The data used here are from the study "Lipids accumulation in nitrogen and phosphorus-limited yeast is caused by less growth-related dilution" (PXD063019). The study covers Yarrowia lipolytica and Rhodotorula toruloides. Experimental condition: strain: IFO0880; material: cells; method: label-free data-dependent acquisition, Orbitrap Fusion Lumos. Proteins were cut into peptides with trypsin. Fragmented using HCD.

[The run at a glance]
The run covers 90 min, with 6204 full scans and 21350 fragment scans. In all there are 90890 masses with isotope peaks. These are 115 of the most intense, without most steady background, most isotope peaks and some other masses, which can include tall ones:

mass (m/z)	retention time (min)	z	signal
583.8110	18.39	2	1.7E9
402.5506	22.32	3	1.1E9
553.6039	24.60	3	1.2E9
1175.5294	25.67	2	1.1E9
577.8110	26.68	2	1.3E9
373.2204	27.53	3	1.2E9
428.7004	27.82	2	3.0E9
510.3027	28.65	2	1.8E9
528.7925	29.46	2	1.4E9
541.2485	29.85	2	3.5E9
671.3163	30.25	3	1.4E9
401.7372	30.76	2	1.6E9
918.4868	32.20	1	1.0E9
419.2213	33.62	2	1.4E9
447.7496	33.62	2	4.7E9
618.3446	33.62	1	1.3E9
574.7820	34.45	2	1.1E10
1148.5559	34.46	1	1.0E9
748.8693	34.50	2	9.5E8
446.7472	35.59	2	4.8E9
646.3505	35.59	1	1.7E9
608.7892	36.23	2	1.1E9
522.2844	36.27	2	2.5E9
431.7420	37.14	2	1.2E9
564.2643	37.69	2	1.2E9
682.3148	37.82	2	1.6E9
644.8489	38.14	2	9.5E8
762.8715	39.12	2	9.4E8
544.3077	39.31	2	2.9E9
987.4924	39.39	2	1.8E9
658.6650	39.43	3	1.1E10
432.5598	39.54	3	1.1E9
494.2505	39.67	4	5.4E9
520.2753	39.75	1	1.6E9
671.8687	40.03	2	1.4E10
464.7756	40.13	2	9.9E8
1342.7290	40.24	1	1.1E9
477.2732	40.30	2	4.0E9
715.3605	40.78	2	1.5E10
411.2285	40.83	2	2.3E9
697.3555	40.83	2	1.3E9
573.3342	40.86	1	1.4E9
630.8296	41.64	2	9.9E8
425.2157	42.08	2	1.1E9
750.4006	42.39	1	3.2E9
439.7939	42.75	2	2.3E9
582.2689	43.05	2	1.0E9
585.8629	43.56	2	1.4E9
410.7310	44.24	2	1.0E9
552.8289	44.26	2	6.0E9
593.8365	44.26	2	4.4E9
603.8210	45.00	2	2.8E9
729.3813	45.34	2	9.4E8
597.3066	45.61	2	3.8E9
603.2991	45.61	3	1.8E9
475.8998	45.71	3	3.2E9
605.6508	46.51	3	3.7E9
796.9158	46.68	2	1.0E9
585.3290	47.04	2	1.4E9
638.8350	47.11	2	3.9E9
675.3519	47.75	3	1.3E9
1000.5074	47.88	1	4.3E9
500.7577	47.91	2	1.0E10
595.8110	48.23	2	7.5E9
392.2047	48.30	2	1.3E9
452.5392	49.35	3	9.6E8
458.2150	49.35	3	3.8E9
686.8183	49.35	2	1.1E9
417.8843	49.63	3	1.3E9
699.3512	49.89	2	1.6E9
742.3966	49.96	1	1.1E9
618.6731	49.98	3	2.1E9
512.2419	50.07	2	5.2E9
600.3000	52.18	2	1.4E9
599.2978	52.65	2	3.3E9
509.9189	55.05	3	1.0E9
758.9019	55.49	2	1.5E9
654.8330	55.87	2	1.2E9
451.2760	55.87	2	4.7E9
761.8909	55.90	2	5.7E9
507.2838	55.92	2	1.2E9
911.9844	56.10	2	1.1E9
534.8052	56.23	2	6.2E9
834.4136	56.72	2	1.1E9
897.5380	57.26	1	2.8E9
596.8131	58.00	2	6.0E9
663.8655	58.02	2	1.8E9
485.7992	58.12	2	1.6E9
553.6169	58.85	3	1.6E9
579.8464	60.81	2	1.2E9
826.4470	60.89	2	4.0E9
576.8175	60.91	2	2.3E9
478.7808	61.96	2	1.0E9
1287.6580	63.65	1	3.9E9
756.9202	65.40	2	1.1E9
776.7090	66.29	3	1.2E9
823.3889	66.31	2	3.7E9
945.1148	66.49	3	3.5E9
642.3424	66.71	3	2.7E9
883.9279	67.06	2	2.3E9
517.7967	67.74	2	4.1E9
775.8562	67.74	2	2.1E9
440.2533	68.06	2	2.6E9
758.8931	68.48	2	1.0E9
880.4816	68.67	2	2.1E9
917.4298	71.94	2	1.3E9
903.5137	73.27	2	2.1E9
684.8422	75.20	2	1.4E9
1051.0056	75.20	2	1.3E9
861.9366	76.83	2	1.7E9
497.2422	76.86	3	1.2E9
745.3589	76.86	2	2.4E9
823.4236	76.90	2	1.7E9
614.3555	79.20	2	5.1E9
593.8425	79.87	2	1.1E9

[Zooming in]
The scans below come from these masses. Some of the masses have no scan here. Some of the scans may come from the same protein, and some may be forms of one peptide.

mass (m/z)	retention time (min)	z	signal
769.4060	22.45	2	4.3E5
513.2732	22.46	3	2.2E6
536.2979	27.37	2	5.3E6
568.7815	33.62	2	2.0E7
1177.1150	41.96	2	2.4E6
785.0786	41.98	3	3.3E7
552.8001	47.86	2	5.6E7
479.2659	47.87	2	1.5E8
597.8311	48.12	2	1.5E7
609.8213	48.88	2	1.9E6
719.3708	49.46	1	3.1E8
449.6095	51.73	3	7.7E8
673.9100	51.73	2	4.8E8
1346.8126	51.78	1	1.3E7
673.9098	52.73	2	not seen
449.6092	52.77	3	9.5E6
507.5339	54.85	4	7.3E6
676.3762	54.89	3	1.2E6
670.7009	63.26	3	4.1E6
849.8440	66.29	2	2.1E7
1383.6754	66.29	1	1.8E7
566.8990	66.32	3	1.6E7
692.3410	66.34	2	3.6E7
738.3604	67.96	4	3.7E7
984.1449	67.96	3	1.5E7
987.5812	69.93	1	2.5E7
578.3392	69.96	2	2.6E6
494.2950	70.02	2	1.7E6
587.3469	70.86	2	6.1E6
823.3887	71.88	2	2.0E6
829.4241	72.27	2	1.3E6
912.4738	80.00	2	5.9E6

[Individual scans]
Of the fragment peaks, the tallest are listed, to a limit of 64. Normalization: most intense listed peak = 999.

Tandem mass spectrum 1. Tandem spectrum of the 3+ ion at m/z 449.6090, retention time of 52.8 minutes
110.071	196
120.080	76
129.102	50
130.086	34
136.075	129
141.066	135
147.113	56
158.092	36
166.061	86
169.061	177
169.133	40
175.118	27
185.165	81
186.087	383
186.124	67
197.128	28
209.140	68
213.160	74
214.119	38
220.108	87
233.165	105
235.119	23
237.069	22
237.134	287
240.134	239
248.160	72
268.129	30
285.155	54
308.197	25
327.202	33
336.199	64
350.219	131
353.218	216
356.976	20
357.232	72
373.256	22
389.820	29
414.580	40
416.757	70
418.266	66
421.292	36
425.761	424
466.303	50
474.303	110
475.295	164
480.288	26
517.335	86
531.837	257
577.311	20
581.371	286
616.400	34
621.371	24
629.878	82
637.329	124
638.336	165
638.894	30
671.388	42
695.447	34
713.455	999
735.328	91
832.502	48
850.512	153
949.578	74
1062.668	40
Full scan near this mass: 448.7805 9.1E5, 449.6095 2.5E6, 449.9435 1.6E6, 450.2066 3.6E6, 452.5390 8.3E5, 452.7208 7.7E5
Fragment matches: 147.113 -> y1, 248.160 -> y2, 418.266 -> y4, 517.335 -> y5, 616.400 -> y6, 713.455 -> y7, 357.232 -> y7 2+, 850.512 -> y8, 425.761 -> y8 2+, 949.578 -> y9, 475.295 -> y9 2+, 1062.668 -> y10, 531.837 -> y10 2+, 581.371 -> y11 2+, 186.087 -> b2, 285.155 -> b3, 129.102 -> y1-H2O, 130.086 -> y1-NH3, 695.447 -> y7-H2O, 832.502 -> y8-H2O, 416.757 -> y8-H2O 2+, 629.878 -> y12-NH3 2+, 169.061 -> b2-NH3, 268.129 -> b3-NH3, 158.092 -> a2, 169.133 -> internal PV-CO, 185.165 -> internal VL-CO, 186.124 -> internal NV-CO, 197.128 -> internal PV, 209.140 -> internal VH-CO, 213.160 -> internal VL, 214.119 -> internal NV, 235.119 -> internal HP, 237.134 -> internal VH, 327.202 -> internal NVL, 350.219 -> internal LVH, 353.218 -> internal PVVG, 466.303 -> internal PVVGL, 110.071 -> imm H
Peptide: ANVLVHPVVGLTK
How sure: very high

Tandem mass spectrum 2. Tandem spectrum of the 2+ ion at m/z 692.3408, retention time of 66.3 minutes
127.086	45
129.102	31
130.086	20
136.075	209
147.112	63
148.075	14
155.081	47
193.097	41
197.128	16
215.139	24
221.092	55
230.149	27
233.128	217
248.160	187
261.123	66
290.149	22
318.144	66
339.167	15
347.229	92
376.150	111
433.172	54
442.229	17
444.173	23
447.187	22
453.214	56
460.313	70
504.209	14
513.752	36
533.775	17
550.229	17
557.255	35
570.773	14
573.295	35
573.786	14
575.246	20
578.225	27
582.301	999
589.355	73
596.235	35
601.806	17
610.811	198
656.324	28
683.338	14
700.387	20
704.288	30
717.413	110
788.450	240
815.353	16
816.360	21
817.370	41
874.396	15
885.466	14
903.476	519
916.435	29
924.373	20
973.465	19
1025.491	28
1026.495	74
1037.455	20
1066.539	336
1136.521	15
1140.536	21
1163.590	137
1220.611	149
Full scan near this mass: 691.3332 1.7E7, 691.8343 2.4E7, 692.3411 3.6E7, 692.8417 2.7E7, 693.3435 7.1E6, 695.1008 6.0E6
Fragment matches: 147.112 -> y1, 248.160 -> y2, 347.229 -> y3, 460.313 -> y4, 589.355 -> y5, 717.413 -> y6, 788.450 -> y7, 903.476 -> y8, 1066.539 -> y9, 533.775 -> y9 2+, 1163.590 -> y10, 582.301 -> y10 2+, 1220.611 -> y11, 610.811 -> y11 2+, 221.092 -> b2, 318.144 -> b3, 596.235 -> b5, 924.373 -> b8, 1037.455 -> b9, 1136.521 -> b10, 129.102 -> y1-H2O, 130.086 -> y1-NH3, 230.149 -> y2-H2O, 700.387 -> y6-NH3, 885.466 -> y8-H2O, 573.295 -> y10-H2O 2+, 573.786 -> y10-NH3 2+, 601.806 -> y11-H2O 2+, 578.225 -> b5-H2O, 193.097 -> a2, 290.149 -> a3, 683.338 -> parent-H2O 2+, 127.086 -> internal GP-CO, 155.081 -> internal GP, 233.128 -> internal PY-CO, 261.123 -> internal PY, 376.150 -> internal PYD, 433.172 -> internal GPYD, 442.229 -> internal AQEL, 444.173 -> internal DAQE, 447.187 -> internal PYDA, 575.246 -> internal PYDAQ, 704.288 -> internal PYDAQE, 136.075 -> imm Y
Peptide: YGPYDAQELVTK
How sure: very high

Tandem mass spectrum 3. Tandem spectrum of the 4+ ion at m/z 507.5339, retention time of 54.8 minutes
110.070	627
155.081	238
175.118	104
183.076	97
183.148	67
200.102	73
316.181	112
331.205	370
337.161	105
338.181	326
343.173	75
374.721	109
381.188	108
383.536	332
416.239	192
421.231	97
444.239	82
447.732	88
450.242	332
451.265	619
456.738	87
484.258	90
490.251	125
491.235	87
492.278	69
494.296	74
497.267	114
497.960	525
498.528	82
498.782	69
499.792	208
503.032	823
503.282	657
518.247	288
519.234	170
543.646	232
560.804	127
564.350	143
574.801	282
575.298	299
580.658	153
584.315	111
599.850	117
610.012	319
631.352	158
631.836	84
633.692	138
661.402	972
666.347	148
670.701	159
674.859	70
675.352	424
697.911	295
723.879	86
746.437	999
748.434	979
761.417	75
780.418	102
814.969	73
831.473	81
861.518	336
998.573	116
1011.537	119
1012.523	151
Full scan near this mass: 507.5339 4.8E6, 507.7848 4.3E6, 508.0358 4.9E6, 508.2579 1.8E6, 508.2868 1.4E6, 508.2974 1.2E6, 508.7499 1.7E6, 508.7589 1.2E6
Fragment matches: 175.118 -> y1, 338.181 -> y2, 451.265 -> y3, 564.350 -> y4, 661.402 -> y5, 331.205 -> y5 2+, 748.434 -> y6, 374.721 -> y6 2+, 861.518 -> y7, 998.573 -> y8, 499.792 -> y8 2+, 599.850 -> y10 2+, 697.911 -> y12 2+, 746.437 -> y13 2+, 497.960 -> y13 3+, 814.969 -> y14 2+, 543.646 -> y14 3+, 610.012 -> y16 3+, 633.692 -> y17 3+, 200.102 -> b2, 183.076 -> b2-NH3, 381.188 -> b4-H2O, 518.247 -> b5-H2O, 519.234 -> b5-NH3, 456.738 -> b9-H2O 2+, 1011.537 -> b10-H2O, 1012.523 -> b10-NH3, 574.801 -> b11-H2O 2+, 575.298 -> b11-NH3 2+, 631.836 -> b12-NH3 2+, 674.859 -> b13-H2O 2+, 675.352 -> b13-NH3 2+, 723.879 -> b14-NH3 2+, 780.418 -> b15-NH3 2+, 503.032 -> parent-H2O 4+, 503.282 -> parent-NH3 4+, 337.161 -> internal AQH, 494.296 -> internal PPVTV, 631.352 -> internal PPVTVH, 110.070 -> imm H
Peptide: QAAQHPPVTVHISPIIYR
How sure: very high

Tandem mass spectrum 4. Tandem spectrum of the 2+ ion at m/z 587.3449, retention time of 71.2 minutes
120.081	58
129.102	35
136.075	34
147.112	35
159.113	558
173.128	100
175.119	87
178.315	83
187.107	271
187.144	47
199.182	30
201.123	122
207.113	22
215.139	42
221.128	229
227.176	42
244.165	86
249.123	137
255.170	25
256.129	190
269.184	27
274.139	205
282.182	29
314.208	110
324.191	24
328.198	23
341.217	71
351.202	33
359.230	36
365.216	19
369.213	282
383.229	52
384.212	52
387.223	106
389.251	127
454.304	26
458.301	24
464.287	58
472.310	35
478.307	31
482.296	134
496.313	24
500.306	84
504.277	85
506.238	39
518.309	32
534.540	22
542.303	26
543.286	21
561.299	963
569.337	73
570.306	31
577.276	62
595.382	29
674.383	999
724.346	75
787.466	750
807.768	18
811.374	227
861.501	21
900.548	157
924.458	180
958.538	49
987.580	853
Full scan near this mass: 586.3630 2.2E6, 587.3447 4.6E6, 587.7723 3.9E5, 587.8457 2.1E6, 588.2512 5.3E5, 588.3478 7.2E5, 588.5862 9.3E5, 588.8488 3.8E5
Fragment matches: 175.119 -> y1, 389.251 -> y3, 504.277 -> y4, 561.299 -> y5, 674.383 -> y6, 787.466 -> y7, 900.548 -> y8, 987.580 -> y9, 187.107 -> b2, 274.139 -> b3, 387.223 -> b4, 500.306 -> b5, 543.286 -> y5-H2O, 256.129 -> b3-H2O, 369.213 -> b4-H2O, 482.296 -> b5-H2O, 595.382 -> b6-H2O, 159.113 -> a2, 359.230 -> a4, 472.310 -> a5, 173.128 -> internal SL-CO, 187.144 -> internal TI-CO, 199.182 -> internal LL-CO, 201.123 -> internal SL, 215.139 -> internal TI, 227.176 -> internal LL, 314.208 -> internal SLL
Peptide: SVSLLLGDTIR
How sure: very high

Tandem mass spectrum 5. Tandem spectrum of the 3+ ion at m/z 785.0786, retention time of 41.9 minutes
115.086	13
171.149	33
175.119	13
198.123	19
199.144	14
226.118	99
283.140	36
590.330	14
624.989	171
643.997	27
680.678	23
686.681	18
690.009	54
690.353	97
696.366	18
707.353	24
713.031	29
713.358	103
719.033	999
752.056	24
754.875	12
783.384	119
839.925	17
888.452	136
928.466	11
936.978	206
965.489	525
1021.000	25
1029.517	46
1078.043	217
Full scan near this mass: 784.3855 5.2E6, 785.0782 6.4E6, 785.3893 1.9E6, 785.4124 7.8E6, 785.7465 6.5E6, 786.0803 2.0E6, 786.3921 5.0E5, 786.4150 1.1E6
Fragment matches: 175.119 -> y1, 696.366 -> y6, 690.353 -> y12 2+, 754.875 -> y13 2+, 783.384 -> y14 2+, 839.925 -> y15 2+, 888.452 -> y16 2+, 936.978 -> y17 2+, 965.489 -> y18 2+, 1029.517 -> y19 2+, 686.681 -> y19 3+, 1078.043 -> y20 2+, 719.033 -> y20 3+, 752.056 -> y21 3+, 199.144 -> b2, 928.466 -> y17-NH3 2+, 1021.000 -> y19-NH3 2+, 171.149 -> a2, 198.123 -> internal PQ-CO, 226.118 -> internal PQ, 283.140 -> internal PQG, 590.330 -> internal PQGPPI
Peptide: VVPQGPPIGEPSSQQRPPTPER
How sure: very high

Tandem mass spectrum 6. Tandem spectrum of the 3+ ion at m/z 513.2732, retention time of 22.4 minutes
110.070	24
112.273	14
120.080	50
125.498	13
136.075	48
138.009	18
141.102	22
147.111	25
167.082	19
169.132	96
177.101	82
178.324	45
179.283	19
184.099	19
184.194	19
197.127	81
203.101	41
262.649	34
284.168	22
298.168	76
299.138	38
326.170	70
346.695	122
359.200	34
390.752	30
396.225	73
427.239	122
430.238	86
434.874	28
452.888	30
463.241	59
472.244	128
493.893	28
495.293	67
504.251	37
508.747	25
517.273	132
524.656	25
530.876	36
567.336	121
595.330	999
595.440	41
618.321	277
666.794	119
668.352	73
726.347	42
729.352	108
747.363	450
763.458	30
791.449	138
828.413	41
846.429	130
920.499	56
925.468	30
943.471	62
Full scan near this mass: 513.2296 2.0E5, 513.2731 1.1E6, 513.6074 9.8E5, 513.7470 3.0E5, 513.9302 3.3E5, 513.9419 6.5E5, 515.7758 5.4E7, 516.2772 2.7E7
Fragment matches: 203.101 -> y2, 359.200 -> y3, 430.238 -> y4, 517.273 -> y5, 618.321 -> y6, 747.363 -> y7, 846.429 -> y8, 943.471 -> y9, 472.244 -> y9 2+, 427.239 -> b4, 262.649 -> b5 2+, 595.330 -> b6, 298.168 -> b6 2+, 346.695 -> b7 2+, 791.449 -> b8, 396.225 -> b8 2+, 920.499 -> b9, 668.352 -> b13 2+, 729.352 -> y7-H2O, 828.413 -> y8-H2O, 925.468 -> y9-H2O, 463.241 -> y9-H2O 2+, 567.336 -> a6, 763.458 -> a8, 169.132 -> internal PV-CO, 197.127 -> internal PV, 326.170 -> internal PVE
Peptide: RQAAPAPVETSARPS
How sure: very high

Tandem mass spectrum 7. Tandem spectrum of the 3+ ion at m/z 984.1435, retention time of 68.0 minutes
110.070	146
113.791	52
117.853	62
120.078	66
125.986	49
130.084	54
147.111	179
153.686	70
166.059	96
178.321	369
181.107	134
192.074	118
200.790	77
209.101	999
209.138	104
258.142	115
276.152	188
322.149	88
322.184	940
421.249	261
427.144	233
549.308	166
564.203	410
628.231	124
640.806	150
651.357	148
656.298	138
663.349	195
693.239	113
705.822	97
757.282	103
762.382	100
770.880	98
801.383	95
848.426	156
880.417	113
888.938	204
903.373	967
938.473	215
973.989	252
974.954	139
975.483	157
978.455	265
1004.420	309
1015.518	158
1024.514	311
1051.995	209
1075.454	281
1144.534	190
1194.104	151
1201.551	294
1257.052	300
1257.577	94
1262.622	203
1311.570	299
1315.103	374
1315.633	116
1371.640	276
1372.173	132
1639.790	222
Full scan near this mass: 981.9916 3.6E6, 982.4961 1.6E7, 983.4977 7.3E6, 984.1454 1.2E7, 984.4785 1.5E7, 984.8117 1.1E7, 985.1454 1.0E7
Fragment matches: 147.111 -> y1, 276.152 -> y2, 427.144 -> y3, 564.203 -> y4, 693.239 -> y5, 903.373 -> y7, 1004.420 -> y8, 1075.454 -> y9, 1311.570 -> y11, 656.298 -> y11 2+, 762.382 -> y13 2+, 1051.995 -> y19 2+, 1144.534 -> y22 2+, 1201.551 -> y23 2+, 1315.103 -> y25 2+, 1371.640 -> y26 2+, 209.101 -> b2, 322.184 -> b3, 421.249 -> b4, 549.308 -> b5, 663.349 -> b6, 848.426 -> b9, 640.806 -> b14 2+, 770.880 -> b16 2+, 1639.790 -> b17, 888.938 -> b18 2+, 938.473 -> b19 2+, 973.989 -> b20 2+, 1024.514 -> b21 2+, 1194.104 -> b24 2+, 1262.622 -> b25 2+, 130.084 -> y1-NH3, 258.142 -> y2-H2O, 1257.052 -> y24-NH3 2+, 705.822 -> b15-NH3 2+, 880.417 -> b18-NH3 2+, 1015.518 -> b21-H2O 2+, 181.107 -> a2, 978.455 -> parent-NH3 3+, 628.231 -> internal PLEHC[Trioxidation], 110.070 -> imm H, 120.078 -> imm F
Peptide: AHIVQNGGAGGGNFFLVHVATPLEHC[Trioxidation]EK
How sure: high

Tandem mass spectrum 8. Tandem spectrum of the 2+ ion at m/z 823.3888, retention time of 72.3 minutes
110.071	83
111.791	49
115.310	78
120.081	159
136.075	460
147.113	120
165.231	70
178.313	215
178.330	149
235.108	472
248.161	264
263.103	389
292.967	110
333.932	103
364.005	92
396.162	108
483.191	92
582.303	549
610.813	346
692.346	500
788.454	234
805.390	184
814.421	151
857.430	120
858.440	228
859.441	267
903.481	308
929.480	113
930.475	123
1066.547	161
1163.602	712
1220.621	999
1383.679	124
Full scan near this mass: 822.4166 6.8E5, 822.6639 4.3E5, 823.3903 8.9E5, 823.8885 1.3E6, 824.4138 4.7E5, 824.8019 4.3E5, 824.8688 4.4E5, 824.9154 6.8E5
Against scan 2, the neutral mass is about 262.10 Da heavier. The peaks in common include scan 2's y2, y7, y8, y9, y10, y10 2+, y11 and y11 2+. Shifted by that mass: that scan's b2 to 483.191 (b4 here).
Fragment matches: 147.113 -> y1, 248.161 -> y2, 788.454 -> y7, 903.481 -> y8, 1066.547 -> y9, 1163.602 -> y10, 582.303 -> y10 2+, 1220.621 -> y11, 610.813 -> y11 2+, 1383.679 -> y12, 692.346 -> y12 2+, 263.103 -> b2, 483.191 -> b4, 235.108 -> a2, 120.081 -> imm F, 136.075 -> imm Y
Peptide: DFYGPYDAQELVTK
How sure: very high

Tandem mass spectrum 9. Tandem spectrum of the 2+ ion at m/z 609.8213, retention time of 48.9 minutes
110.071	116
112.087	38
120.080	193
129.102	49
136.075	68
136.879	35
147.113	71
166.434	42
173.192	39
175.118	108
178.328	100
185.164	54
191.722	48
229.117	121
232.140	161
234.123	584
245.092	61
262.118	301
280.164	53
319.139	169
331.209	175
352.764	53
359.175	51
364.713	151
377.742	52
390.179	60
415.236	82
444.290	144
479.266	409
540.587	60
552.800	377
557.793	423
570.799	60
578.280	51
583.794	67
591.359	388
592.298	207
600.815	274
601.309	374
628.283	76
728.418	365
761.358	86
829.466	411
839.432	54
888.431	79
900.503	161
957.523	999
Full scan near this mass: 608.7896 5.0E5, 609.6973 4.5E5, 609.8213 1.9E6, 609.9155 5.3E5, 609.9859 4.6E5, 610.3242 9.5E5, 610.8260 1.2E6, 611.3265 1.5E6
Fragment matches: 175.118 -> y1, 232.140 -> y2, 331.209 -> y3, 444.290 -> y4, 591.359 -> y5, 728.418 -> y6, 364.713 -> y6 2+, 829.466 -> y7, 415.236 -> y7 2+, 900.503 -> y8, 957.523 -> y9, 479.266 -> y9 2+, 552.800 -> y10 2+, 262.118 -> b2, 319.139 -> b3, 390.179 -> b4, 628.283 -> b6, 888.431 -> b8, 245.092 -> b2-NH3, 234.123 -> a2, 600.815 -> parent-H2O 2+, 601.309 -> parent-NH3 2+, 110.071 -> imm H, 112.087 -> imm R-NH3, 120.080 -> imm F
Peptide: NFGATHFIVGR
How sure: very high

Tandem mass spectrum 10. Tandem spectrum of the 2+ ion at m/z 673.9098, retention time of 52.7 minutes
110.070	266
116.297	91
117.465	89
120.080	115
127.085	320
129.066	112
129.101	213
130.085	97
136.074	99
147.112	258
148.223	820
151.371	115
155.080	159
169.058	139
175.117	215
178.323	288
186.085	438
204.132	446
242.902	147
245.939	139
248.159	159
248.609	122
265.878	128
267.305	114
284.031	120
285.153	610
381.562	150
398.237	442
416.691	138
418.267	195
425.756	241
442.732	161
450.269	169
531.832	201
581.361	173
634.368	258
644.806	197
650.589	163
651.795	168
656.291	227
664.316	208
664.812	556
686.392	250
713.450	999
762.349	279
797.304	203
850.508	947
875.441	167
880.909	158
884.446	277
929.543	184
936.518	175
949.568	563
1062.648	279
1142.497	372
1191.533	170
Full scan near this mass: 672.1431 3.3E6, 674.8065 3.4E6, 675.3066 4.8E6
The same neutral mass as scan 1, at another charge and at about the same time. Shared peaks include scan 1's y4, y7, y8, y8 2+, y9, y10, y10 2+ and y11 2+.
Fragment matches: 147.112 -> y1, 248.159 -> y2, 418.267 -> y4, 713.450 -> y7, 850.508 -> y8, 425.756 -> y8 2+, 949.568 -> y9, 1062.648 -> y10, 531.832 -> y10 2+, 581.361 -> y11 2+, 186.085 -> b2, 285.153 -> b3, 398.237 -> b4, 634.368 -> b6, 929.543 -> b9, 129.101 -> y1-H2O, 130.085 -> y1-NH3, 169.058 -> b2-NH3, 110.070 -> imm H
Peptide: ANVLVHPVVGLTK
How sure: very high

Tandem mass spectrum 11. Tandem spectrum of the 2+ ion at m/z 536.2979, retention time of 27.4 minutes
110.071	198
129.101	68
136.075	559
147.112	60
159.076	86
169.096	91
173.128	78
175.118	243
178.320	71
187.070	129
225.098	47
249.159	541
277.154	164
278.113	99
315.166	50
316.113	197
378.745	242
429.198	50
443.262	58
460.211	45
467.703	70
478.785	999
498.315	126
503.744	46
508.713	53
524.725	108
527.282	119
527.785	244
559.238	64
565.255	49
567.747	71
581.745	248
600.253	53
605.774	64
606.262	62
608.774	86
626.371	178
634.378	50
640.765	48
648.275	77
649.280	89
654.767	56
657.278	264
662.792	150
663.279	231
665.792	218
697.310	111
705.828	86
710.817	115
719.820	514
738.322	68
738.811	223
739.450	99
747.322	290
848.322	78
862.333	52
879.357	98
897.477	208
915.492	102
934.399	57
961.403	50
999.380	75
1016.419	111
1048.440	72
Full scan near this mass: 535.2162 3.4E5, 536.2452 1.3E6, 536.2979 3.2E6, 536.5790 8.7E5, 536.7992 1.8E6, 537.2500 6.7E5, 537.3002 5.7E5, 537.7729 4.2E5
Fragment matches: 175.118 -> y1, 378.745 -> y6 2+, 443.262 -> y7 2+, 478.785 -> y8 2+, 187.070 -> b2, 316.113 -> b3, 429.198 -> b4, 897.477 -> b8, 498.315 -> y4-NH3, 626.371 -> y5-NH3, 739.450 -> y6-NH3, 159.076 -> a2, 527.785 -> parent-NH3 2+
Peptide: DAEIQAIRR
How sure: moderate

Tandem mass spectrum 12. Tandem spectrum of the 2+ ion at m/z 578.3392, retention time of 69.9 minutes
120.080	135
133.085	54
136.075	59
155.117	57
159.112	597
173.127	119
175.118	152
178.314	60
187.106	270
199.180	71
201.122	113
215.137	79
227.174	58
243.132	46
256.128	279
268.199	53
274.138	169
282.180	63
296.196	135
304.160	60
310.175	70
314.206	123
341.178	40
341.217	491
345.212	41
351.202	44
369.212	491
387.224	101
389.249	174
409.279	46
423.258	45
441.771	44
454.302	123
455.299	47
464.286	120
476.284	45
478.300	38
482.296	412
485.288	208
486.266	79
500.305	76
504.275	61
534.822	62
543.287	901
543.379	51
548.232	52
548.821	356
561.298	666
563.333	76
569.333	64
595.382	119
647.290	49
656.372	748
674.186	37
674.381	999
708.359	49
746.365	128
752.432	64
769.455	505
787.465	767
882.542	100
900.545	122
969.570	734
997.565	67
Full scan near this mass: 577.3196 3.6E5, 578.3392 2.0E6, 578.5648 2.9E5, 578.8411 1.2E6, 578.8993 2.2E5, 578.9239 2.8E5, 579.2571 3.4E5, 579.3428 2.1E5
Against scan 4, the neutral mass is about 18.01 Da lighter. Shared peaks include scan 4's b2, b3, b4, b5, y1 and y3. Shifted by that mass: scan 4's y4 to 486.266, y5 to 543.287, y6 to 656.372, y7 to 769.455, y8 to 882.542.
Fragment matches: 175.118 -> y1, 389.249 -> y3, 486.266 -> y4, 543.287 -> y5, 656.372 -> y6, 769.455 -> y7, 882.542 -> y8, 441.771 -> y8 2+, 969.570 -> y9, 485.288 -> y9 2+, 534.822 -> y10 2+, 187.106 -> b2, 274.138 -> b3, 387.224 -> b4, 500.305 -> b5, 752.432 -> y7-NH3, 476.284 -> y9-H2O 2+, 256.128 -> b3-H2O, 369.212 -> b4-H2O, 482.296 -> b5-H2O, 595.382 -> b6-H2O, 159.112 -> a2, 569.333 -> parent-H2O 2+, 173.127 -> internal SL-CO, 199.180 -> internal LL-CO, 201.122 -> internal SL, 215.137 -> internal TI, 227.174 -> internal LL, 296.196 -> internal SLL-H2O, 314.206 -> internal SLL
Peptide: SVSLLLGD[Dehydrated]TIR
How sure: moderate

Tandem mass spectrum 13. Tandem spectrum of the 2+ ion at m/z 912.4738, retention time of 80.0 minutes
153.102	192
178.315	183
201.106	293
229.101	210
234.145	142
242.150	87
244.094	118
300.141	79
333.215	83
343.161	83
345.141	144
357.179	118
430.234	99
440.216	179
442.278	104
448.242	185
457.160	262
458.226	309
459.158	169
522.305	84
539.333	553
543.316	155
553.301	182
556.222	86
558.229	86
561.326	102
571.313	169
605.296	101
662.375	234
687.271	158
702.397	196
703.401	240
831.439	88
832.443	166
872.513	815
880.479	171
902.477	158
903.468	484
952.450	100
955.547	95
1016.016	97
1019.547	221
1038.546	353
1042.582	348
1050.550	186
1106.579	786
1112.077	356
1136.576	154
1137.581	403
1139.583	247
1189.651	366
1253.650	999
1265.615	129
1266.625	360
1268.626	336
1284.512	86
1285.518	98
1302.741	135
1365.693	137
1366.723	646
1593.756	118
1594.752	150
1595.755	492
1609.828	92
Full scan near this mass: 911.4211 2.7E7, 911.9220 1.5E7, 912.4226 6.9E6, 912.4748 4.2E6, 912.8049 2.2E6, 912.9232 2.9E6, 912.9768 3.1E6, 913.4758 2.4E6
Fragment matches: 234.145 -> y2, 333.215 -> y3, 448.242 -> y4, 561.326 -> y5, 662.375 -> y6, 872.513 -> y8, 1019.547 -> y9, 1106.579 -> y10, 1253.650 -> y11, 1366.723 -> y12, 1609.828 -> y15, 458.226 -> b5, 571.313 -> b6, 952.450 -> b9, 430.234 -> y4-H2O, 543.316 -> y5-H2O, 955.547 -> y9-CH4SO, 1042.582 -> y10-CH4SO, 1189.651 -> y11-CH4SO, 1302.741 -> y12-CH4SO, 440.216 -> b5-H2O, 553.301 -> b6-H2O, 880.479 -> parent-CH4SO 2+, 903.468 -> parent-H2O 2+, 242.150 -> internal GAL, 244.094 -> internal DGA, 345.141 -> internal TDGA, 357.179 -> internal DGAL
Peptide: LTDGALFSM[Oxidation]PITLDVSK
How sure: very high

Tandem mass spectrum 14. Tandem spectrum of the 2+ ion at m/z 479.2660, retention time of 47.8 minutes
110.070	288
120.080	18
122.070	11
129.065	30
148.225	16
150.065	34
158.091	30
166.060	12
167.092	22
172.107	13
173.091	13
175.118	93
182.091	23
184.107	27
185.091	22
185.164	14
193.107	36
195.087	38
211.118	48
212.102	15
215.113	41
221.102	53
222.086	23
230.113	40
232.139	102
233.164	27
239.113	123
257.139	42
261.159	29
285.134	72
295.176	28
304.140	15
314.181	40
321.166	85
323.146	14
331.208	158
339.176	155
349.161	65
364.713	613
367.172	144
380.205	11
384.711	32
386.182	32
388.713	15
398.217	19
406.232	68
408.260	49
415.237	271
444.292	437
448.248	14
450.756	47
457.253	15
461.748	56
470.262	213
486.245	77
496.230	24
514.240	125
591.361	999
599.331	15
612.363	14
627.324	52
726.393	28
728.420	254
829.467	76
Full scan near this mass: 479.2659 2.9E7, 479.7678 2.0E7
Against scan 9, the neutral mass is about 261.11 Da lighter. Shared peaks include scan 9's y2, y3, y4, y5, y6, y6 2+, y7 and y7 2+. Moved by the same mass: scan 9's b4 to 129.065 (b2 here), b6 to 367.172 (b4 here), b8 to 627.324 (b6 here).
Fragment matches: 175.118 -> y1, 232.139 -> y2, 331.208 -> y3, 444.292 -> y4, 591.361 -> y5, 728.420 -> y6, 364.713 -> y6 2+, 829.467 -> y7, 415.237 -> y7 2+, 450.756 -> y8 2+, 129.065 -> b2, 230.113 -> b3, 367.172 -> b4, 514.240 -> b5, 627.324 -> b6, 726.393 -> b7, 158.091 -> y1-NH3, 215.113 -> y2-NH3, 314.181 -> y3-NH3, 406.232 -> y7-H2O 2+, 212.102 -> b3-H2O, 349.161 -> b4-H2O, 496.230 -> b5-H2O, 339.176 -> a4, 486.245 -> a5, 599.331 -> a6, 470.262 -> parent-H2O 2+, 173.091 -> internal AT, 211.118 -> internal TH-CO, 221.102 -> internal TH-H2O, 233.164 -> internal FI-CO, 239.113 -> internal TH, 257.139 -> internal HF-CO, 261.159 -> internal FI, 285.134 -> internal HF, 386.182 -> internal THF, 398.217 -> internal HFI, 110.070 -> imm H, 120.080 -> imm F
Peptide: GATHFIVGR
How sure: very high

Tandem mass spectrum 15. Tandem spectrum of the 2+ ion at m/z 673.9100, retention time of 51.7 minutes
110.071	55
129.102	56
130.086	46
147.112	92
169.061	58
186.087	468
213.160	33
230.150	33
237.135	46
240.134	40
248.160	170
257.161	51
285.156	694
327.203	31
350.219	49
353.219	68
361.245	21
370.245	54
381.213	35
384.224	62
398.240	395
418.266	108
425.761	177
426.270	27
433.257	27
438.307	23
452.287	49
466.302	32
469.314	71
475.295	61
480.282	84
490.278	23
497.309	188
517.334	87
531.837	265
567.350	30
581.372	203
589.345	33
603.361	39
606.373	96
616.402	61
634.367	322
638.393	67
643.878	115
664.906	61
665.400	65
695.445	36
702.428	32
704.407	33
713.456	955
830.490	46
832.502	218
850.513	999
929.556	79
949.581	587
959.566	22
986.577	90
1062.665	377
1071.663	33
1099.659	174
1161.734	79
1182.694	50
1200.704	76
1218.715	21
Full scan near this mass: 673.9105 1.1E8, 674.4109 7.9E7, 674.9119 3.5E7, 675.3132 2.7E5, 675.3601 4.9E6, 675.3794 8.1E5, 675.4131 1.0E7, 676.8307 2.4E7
The same neutral mass as scan 1, at another charge. Recurring here: scan 1's y7, y8, y8 2+, y9, y9 2+, y10, y10 2+ and y11 2+.
Fragment matches: 147.112 -> y1, 248.160 -> y2, 361.245 -> y3, 418.266 -> y4, 517.334 -> y5, 616.402 -> y6, 713.456 -> y7, 850.513 -> y8, 425.761 -> y8 2+, 949.581 -> y9, 475.295 -> y9 2+, 1062.665 -> y10, 531.837 -> y10 2+, 1161.734 -> y11, 581.372 -> y11 2+, 638.393 -> y12 2+, 186.087 -> b2, 285.156 -> b3, 398.240 -> b4, 497.309 -> b5, 634.367 -> b6, 830.490 -> b8, 929.556 -> b9, 986.577 -> b10, 1099.659 -> b11, 1200.704 -> b12, 129.102 -> y1-H2O, 130.086 -> y1-NH3, 230.150 -> y2-H2O, 695.445 -> y7-H2O, 832.502 -> y8-H2O, 169.061 -> b2-NH3, 381.213 -> b4-NH3, 480.282 -> b5-NH3, 1182.694 -> b12-H2O, 257.161 -> a3, 370.245 -> a4, 469.314 -> a5, 606.373 -> a6, 1071.663 -> a11, 664.906 -> parent-H2O 2+, 665.400 -> parent-NH3 2+, 213.160 -> internal VL, 237.135 -> internal VH, 327.203 -> internal NVL, 350.219 -> internal LVH, 353.219 -> internal PVVG, 426.270 -> internal NVLV, 433.257 -> internal VHPV, 466.302 -> internal PVVGL, 567.350 -> internal PVVGLT, 110.071 -> imm H
Peptide: ANVLVHPVVGLTK
How sure: very high

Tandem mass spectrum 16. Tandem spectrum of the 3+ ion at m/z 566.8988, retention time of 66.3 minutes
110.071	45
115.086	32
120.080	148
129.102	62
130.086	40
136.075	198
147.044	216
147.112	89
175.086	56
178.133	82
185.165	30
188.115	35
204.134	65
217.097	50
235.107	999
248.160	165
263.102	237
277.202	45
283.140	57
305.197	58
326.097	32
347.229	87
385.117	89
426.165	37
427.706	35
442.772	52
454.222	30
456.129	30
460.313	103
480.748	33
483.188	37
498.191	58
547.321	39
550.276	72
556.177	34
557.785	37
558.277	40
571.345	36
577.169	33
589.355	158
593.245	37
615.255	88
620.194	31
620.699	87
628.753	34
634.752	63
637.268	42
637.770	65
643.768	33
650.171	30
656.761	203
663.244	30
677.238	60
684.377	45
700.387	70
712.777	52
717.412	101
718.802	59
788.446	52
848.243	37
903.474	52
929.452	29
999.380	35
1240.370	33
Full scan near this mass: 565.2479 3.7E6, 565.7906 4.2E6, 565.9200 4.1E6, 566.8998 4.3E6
Against scan 8, this peptide measures about 52.91 Da heavier. Shared peaks include that scan's b2, b4, y1, y2 and y7. Moved by the same mass, divided by the ion's charge: scan 8's y11 2+ to 637.268, y12 2+ to 718.802.
Fragment matches: 147.112 -> y1, 248.160 -> y2, 347.229 -> y3, 460.313 -> y4, 589.355 -> y5, 717.412 -> y6, 788.446 -> y7, 637.268 -> y11 2+, 718.802 -> y12 2+, 263.102 -> b2, 426.165 -> b3, 483.188 -> b4, 129.102 -> y1-H2O, 130.086 -> y1-NH3, 571.345 -> y5-H2O, 700.387 -> y6-NH3, 628.753 -> y11-NH3 2+, 235.107 -> a2, 120.080 -> imm F, 136.075 -> imm Y
Peptide: DFYGPYDAQELVTK with an iron(III) ion in place of three protons (+52.911 Da); the site is not settled
How sure: high

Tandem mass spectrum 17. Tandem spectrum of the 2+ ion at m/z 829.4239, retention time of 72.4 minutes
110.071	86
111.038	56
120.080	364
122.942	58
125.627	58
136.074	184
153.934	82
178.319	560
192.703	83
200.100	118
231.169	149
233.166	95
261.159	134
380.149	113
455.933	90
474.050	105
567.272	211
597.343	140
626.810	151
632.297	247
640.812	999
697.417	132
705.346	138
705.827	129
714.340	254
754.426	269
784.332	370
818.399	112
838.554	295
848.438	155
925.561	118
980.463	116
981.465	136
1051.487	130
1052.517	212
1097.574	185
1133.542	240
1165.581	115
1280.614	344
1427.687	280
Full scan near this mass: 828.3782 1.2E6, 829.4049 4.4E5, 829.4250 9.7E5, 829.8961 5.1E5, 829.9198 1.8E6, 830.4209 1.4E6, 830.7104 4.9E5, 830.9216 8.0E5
Fragment matches: 231.169 -> y2, 848.438 -> b9, 1133.542 -> b13, 567.272 -> b13 2+, 1280.614 -> b14, 640.812 -> b14 2+, 1427.687 -> b15, 714.340 -> b15 2+, 632.297 -> b14-NH3 2+, 705.346 -> b15-H2O 2+, 705.827 -> b15-NH3 2+, 233.166 -> internal FL-CO, 261.159 -> internal FL, 110.071 -> imm H, 120.080 -> imm F
Peptide: AHIVQNGGAGGGNFFLV
How sure: moderate

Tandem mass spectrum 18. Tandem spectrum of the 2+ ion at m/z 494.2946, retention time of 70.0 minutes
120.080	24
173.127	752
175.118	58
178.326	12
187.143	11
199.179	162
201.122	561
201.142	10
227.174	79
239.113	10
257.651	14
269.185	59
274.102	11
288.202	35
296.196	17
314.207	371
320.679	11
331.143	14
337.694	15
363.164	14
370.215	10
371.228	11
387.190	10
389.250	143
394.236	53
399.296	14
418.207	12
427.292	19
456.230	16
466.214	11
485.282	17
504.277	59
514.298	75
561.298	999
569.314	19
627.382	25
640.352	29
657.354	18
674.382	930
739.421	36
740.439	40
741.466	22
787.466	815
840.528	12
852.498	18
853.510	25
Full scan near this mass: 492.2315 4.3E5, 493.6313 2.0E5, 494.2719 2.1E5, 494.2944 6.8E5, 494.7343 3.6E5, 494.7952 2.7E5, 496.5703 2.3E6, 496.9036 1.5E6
Relative to scan 4, this peptide measures about 186.10 Da lighter. Recurring here: scan 4's y1, y3, y4, y5, y6 and y7. Moved by the same mass: that scan's b4 to 201.122 (b2 here), b5 to 314.207 (b3 here).
Fragment matches: 175.118 -> y1, 288.202 -> y2, 389.250 -> y3, 504.277 -> y4, 561.298 -> y5, 674.382 -> y6, 337.694 -> y6 2+, 787.466 -> y7, 394.236 -> y7 2+, 201.122 -> b2, 314.207 -> b3, 427.292 -> b4, 657.354 -> y6-NH3, 296.196 -> b3-H2O, 173.127 -> a2, 399.296 -> a4, 199.179 -> internal LL-CO, 227.174 -> internal LL, 274.102 -> internal GDT
Peptide: SLLLGDTIR
How sure: very high

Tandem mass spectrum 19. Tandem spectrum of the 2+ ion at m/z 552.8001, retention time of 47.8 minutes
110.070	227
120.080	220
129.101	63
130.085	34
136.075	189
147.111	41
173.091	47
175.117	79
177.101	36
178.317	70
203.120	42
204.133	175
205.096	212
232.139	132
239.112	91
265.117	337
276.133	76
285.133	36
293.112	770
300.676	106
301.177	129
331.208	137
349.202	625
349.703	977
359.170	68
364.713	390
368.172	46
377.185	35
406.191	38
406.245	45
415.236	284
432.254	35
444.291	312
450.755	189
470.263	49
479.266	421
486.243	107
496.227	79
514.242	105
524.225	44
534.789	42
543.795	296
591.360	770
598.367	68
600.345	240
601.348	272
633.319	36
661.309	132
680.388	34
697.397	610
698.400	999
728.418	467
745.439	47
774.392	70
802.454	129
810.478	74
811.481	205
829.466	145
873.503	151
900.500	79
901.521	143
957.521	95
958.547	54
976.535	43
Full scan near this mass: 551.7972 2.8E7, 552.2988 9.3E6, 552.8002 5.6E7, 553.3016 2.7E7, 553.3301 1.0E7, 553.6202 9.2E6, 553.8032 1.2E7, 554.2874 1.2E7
Against scan 9, the neutral mass is about 114.04 Da lighter. Recurring here: scan 9's y5, y6, y6 2+, y7, y7 2+, y8, y9 and y9 2+. Shifted by that mass: scan 9's b3 to 205.096 (b2 here), b4 to 276.133 (b3 here), b6 to 514.242 (b5 here), b8 to 774.392 (b7 here).
Fragment matches: 175.117 -> y1, 232.139 -> y2, 331.208 -> y3, 444.291 -> y4, 591.360 -> y5, 728.418 -> y6, 364.713 -> y6 2+, 829.466 -> y7, 415.236 -> y7 2+, 900.500 -> y8, 450.755 -> y8 2+, 957.521 -> y9, 479.266 -> y9 2+, 205.096 -> b2, 276.133 -> b3, 377.185 -> b4, 514.242 -> b5, 661.309 -> b6, 774.392 -> b7, 470.263 -> y9-H2O 2+, 359.170 -> b4-H2O, 496.227 -> b5-H2O, 177.101 -> a2, 486.243 -> a5, 543.795 -> parent-H2O 2+, 173.091 -> internal AT, 239.112 -> internal TH, 285.133 -> internal HF, 110.070 -> imm H, 120.080 -> imm F
Peptide: FGATHFIVGR
How sure: very high

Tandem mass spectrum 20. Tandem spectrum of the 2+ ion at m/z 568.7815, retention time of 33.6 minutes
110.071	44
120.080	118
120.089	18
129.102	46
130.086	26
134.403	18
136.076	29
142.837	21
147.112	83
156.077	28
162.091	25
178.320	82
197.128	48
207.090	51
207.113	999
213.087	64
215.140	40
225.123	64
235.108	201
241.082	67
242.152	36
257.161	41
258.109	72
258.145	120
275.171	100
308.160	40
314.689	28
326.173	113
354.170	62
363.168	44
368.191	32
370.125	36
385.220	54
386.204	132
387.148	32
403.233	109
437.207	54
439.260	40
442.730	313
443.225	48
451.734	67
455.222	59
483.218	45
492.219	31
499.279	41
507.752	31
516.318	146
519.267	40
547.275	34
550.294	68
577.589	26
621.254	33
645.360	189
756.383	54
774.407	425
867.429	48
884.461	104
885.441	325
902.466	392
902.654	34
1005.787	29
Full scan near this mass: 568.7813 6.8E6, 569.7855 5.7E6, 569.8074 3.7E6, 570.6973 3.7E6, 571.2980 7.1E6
Fragment matches: 147.112 -> y1, 275.171 -> y2, 403.233 -> y3, 516.318 -> y4, 645.360 -> y5, 774.407 -> y6, 902.466 -> y7, 451.734 -> y7 2+, 235.108 -> b2, 363.168 -> b3, 621.254 -> b5, 129.102 -> y1-H2O, 130.086 -> y1-NH3, 257.161 -> y2-H2O, 258.145 -> y2-NH3, 385.220 -> y3-H2O, 386.204 -> y3-NH3, 756.383 -> y6-H2O, 884.461 -> y7-H2O, 885.441 -> y7-NH3, 442.730 -> y7-H2O 2+, 443.225 -> y7-NH3 2+, 207.113 -> a2, 242.152 -> internal LQ, 258.109 -> internal QE, 120.080 -> imm F
Peptide: SFQEELQQK
How sure: very high

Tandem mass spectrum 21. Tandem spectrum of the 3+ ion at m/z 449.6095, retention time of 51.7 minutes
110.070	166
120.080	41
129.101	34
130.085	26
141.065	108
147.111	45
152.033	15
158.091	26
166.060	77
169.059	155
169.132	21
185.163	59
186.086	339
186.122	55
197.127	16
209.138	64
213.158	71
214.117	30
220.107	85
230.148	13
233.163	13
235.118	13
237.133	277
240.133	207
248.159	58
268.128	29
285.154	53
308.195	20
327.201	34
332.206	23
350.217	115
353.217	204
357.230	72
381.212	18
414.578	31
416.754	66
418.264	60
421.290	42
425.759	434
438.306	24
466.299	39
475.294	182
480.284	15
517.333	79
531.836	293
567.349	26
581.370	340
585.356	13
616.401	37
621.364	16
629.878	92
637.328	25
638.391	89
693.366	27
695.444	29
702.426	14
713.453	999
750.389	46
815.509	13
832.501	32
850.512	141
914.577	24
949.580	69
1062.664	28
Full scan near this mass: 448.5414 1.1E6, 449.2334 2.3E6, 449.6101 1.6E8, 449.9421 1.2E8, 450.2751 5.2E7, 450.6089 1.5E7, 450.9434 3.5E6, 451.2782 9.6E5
Same neutral mass as scan 15, in a different charge state and at about the same time. Recurring here: scan 15's y8, y8 2+, y9, y9 2+, y10, y10 2+, y11 2+ and y12 2+.
Fragment matches: 147.111 -> y1, 248.159 -> y2, 418.264 -> y4, 517.333 -> y5, 616.401 -> y6, 713.453 -> y7, 357.230 -> y7 2+, 850.512 -> y8, 425.759 -> y8 2+, 949.580 -> y9, 475.294 -> y9 2+, 1062.664 -> y10, 531.836 -> y10 2+, 581.370 -> y11 2+, 638.391 -> y12 2+, 186.086 -> b2, 285.154 -> b3, 129.101 -> y1-H2O, 130.085 -> y1-NH3, 230.148 -> y2-H2O, 695.444 -> y7-H2O, 832.501 -> y8-H2O, 416.754 -> y8-H2O 2+, 629.878 -> y12-NH3 2+, 169.059 -> b2-NH3, 268.128 -> b3-NH3, 381.212 -> b4-NH3, 480.284 -> b5-NH3, 158.091 -> a2, 169.132 -> internal PV-CO, 185.163 -> internal VL-CO, 186.122 -> internal NV-CO, 197.127 -> internal PV, 209.138 -> internal VH-CO, 213.158 -> internal VL, 214.117 -> internal NV, 235.118 -> internal HP, 237.133 -> internal VH, 327.201 -> internal NVL, 350.217 -> internal LVH, 353.217 -> internal PVVG, 466.299 -> internal PVVGL, 567.349 -> internal PVVGLT, 110.070 -> imm H
Peptide: ANVLVHPVVGLTK
How sure: very high

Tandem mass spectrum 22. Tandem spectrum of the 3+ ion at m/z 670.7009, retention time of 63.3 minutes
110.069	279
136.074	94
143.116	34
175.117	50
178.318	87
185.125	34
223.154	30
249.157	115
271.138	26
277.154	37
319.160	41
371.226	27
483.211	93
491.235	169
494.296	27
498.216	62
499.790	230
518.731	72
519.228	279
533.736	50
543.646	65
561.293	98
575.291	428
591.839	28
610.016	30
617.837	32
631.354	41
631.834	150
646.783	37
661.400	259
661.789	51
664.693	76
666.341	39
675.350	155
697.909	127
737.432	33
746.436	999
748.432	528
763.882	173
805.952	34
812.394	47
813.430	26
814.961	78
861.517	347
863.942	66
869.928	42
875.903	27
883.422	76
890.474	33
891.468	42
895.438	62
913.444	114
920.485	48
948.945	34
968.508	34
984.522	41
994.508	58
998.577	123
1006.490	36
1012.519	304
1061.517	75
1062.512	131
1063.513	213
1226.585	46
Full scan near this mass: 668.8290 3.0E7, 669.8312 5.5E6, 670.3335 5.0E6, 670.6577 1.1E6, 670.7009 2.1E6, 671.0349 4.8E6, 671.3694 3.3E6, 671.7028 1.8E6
Compared with scan 3, the neutral mass is about 17.03 Da lighter. Recurring here: scan 3's y5, y6, y7, y8, y8 2+, y12 2+, y13 2+ and y14 2+.
Fragment matches: 175.117 -> y1, 661.400 -> y5, 748.432 -> y6, 861.517 -> y7, 998.577 -> y8, 499.790 -> y8 2+, 697.909 -> y12 2+, 746.436 -> y13 2+, 814.961 -> y14 2+, 519.228 -> b5, 812.394 -> b8, 913.444 -> b9, 1012.519 -> b10, 575.291 -> b11 2+, 631.834 -> b12 2+, 675.350 -> b13 2+, 737.432 -> y13-H2O 2+, 805.952 -> y14-H2O 2+, 895.438 -> b9-H2O, 994.508 -> b10-H2O, 666.341 -> b13-H2O 2+, 491.235 -> a5, 984.522 -> a10, 664.693 -> parent-H2O 3+, 249.157 -> internal IY-CO, 271.138 -> internal AAQ, 277.154 -> internal IY, 494.296 -> internal PPVTV, 631.354 -> internal PPVTVH, 110.069 -> imm H, 136.074 -> imm Y
Peptide: [Gln->pyro-Glu]-QAAQHPPVTVHISPIIYR
How sure: very high

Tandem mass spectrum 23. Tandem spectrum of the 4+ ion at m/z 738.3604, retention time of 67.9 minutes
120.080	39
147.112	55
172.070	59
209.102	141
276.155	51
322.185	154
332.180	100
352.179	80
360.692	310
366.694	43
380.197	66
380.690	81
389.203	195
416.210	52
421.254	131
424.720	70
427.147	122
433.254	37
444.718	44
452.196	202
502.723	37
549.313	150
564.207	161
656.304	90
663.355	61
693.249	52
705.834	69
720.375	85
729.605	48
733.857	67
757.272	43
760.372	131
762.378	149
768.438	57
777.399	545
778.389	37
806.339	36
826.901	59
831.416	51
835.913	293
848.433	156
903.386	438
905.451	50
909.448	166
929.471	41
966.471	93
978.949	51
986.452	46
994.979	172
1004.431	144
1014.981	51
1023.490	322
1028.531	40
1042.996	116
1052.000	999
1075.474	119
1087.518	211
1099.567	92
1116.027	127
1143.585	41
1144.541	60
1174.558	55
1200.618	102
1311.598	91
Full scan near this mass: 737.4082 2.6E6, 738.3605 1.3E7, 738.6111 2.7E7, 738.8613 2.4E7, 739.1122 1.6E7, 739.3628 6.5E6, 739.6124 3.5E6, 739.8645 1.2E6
Same neutral mass as scan 7, at another charge and at about the same time. The peaks in common include scan 7's y7, y8, y9, y11, y11 2+, y13 2+, y19 2+ and y22 2+.
Fragment matches: 147.112 -> y1, 276.155 -> y2, 427.147 -> y3, 564.207 -> y4, 693.249 -> y5, 806.339 -> y6, 903.386 -> y7, 452.196 -> y7 2+, 1004.431 -> y8, 502.723 -> y8 2+, 1075.474 -> y9, 1311.598 -> y11, 656.304 -> y11 2+, 705.834 -> y12 2+, 762.378 -> y13 2+, 835.913 -> y14 2+, 909.448 -> y15 2+, 966.471 -> y16 2+, 994.979 -> y17 2+, 1023.490 -> y18 2+, 1052.000 -> y19 2+, 1087.518 -> y20 2+, 1116.027 -> y21 2+, 1144.541 -> y22 2+, 209.102 -> b2, 322.185 -> b3, 421.254 -> b4, 549.313 -> b5, 663.355 -> b6, 332.180 -> b6 2+, 720.375 -> b7, 360.692 -> b7 2+, 777.399 -> b8, 389.203 -> b8 2+, 848.433 -> b9, 424.720 -> b9 2+, 905.451 -> b10, 826.901 -> y14-H2O 2+, 1014.981 -> y18-NH3 2+, 1042.996 -> y19-H2O 2+, 352.179 -> b7-NH3 2+, 760.372 -> b8-NH3, 380.197 -> b8-H2O 2+, 380.690 -> b8-NH3 2+, 831.416 -> b9-NH3, 416.210 -> b9-NH3 2+, 444.718 -> b10-NH3 2+, 929.471 -> b19-H2O 2+, 733.857 -> parent-H2O 4+, 172.070 -> internal NG, 120.080 -> imm F
Peptide: AHIVQNGGAGGGNFFLVHVATPLEHC[Trioxidation]EK
How sure: high

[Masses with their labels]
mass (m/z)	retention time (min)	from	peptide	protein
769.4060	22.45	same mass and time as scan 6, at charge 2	RQAAPAPVETSARPS	Tr-type G domain-containing protein (A0A2T0AE85)
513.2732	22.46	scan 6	RQAAPAPVETSARPS	Tr-type G domain-containing protein (A0A2T0AE85)
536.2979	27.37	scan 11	DAEIQAIRR (uncertain)	Tr-type G domain-containing protein (A0A2T0AE85), if the peptide is right
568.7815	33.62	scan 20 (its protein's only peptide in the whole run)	SFQEELQQK	BY PROTMAP: gi|647397375|emb|CDR40351.1| RHTO0S05e02124g1_1 [Rhodosporidium toruloides] (A0A0K3CD51) (rests on one peptide)
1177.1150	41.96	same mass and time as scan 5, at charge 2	VVPQGPPIGEPSSQQRPPTPER	Tr-type G domain-containing protein (A0A2T0AE85)
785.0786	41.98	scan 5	VVPQGPPIGEPSSQQRPPTPER	Tr-type G domain-containing protein (A0A2T0AE85)
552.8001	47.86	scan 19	FGATHFIVGR	MET3
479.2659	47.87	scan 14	GATHFIVGR	MET3
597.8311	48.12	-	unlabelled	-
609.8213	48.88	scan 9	NFGATHFIVGR	MET3
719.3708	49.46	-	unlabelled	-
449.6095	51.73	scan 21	ANVLVHPVVGLTK	MET3
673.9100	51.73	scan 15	ANVLVHPVVGLTK	MET3
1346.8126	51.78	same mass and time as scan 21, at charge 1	ANVLVHPVVGLTK	MET3
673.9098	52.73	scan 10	ANVLVHPVVGLTK	MET3
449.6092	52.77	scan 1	ANVLVHPVVGLTK	MET3
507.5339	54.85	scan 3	QAAQHPPVTVHISPIIYR	Tr-type G domain-containing protein (A0A2T0AE85)
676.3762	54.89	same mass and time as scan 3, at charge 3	QAAQHPPVTVHISPIIYR	Tr-type G domain-containing protein (A0A2T0AE85)
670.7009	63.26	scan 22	[Gln->pyro-Glu]-QAAQHPPVTVHISPIIYR	Tr-type G domain-containing protein (A0A2T0AE85)
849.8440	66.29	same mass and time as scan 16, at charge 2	DFYGPYDAQELVTK + an iron(III) ion in place of three protons (+52.911 Da) (site open)	MET3
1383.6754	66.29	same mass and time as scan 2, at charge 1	YGPYDAQELVTK	MET3
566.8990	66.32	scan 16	DFYGPYDAQELVTK plus an iron(III) ion in place of three protons (+52.911 Da), site not determined	MET3
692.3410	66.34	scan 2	YGPYDAQELVTK	MET3
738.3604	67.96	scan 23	AHIVQNGGAGGGNFFLVHVATPLEHC[Trioxidation]EK	MET3
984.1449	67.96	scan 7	AHIVQNGGAGGGNFFLVHVATPLEHC[Trioxidation]EK	MET3
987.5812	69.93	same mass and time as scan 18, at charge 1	SLLLGDTIR	MET3
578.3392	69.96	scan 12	SVSLLLGD[Dehydrated]TIR (uncertain)	MET3, if the peptide is right
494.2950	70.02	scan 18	SLLLGDTIR	MET3
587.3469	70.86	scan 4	SVSLLLGDTIR	MET3
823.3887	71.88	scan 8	DFYGPYDAQELVTK	MET3
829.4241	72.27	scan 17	AHIVQNGGAGGGNFFLV (uncertain)	MET3, if the peptide is right
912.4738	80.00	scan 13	LTDGALFSM[Oxidation]PITLDVSK	MET3

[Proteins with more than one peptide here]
- Scans 1, 2, 4, 7, 8, 9, 10, 13, 14, 15, 16, 18, 19, 21 and 23: 10 peptides of Sulfate adenylyltransferase (MET3, A0A061AY81). These scans cover residues 73-89, 220-232, 283-293, 306-319, 428-438 and 490-517 of its 579 residues. Scans 12 and 17 may belong here too.
- Scans 3, 5, 6 and 22: 3 peptides of Tr-type G domain-containing protein (AAT19DRAFT_13326, A0A2T0AE85). These scans cover residues 136-157, 222-236 and 827-844 of its 965 residues. Scan 11 may belong here too.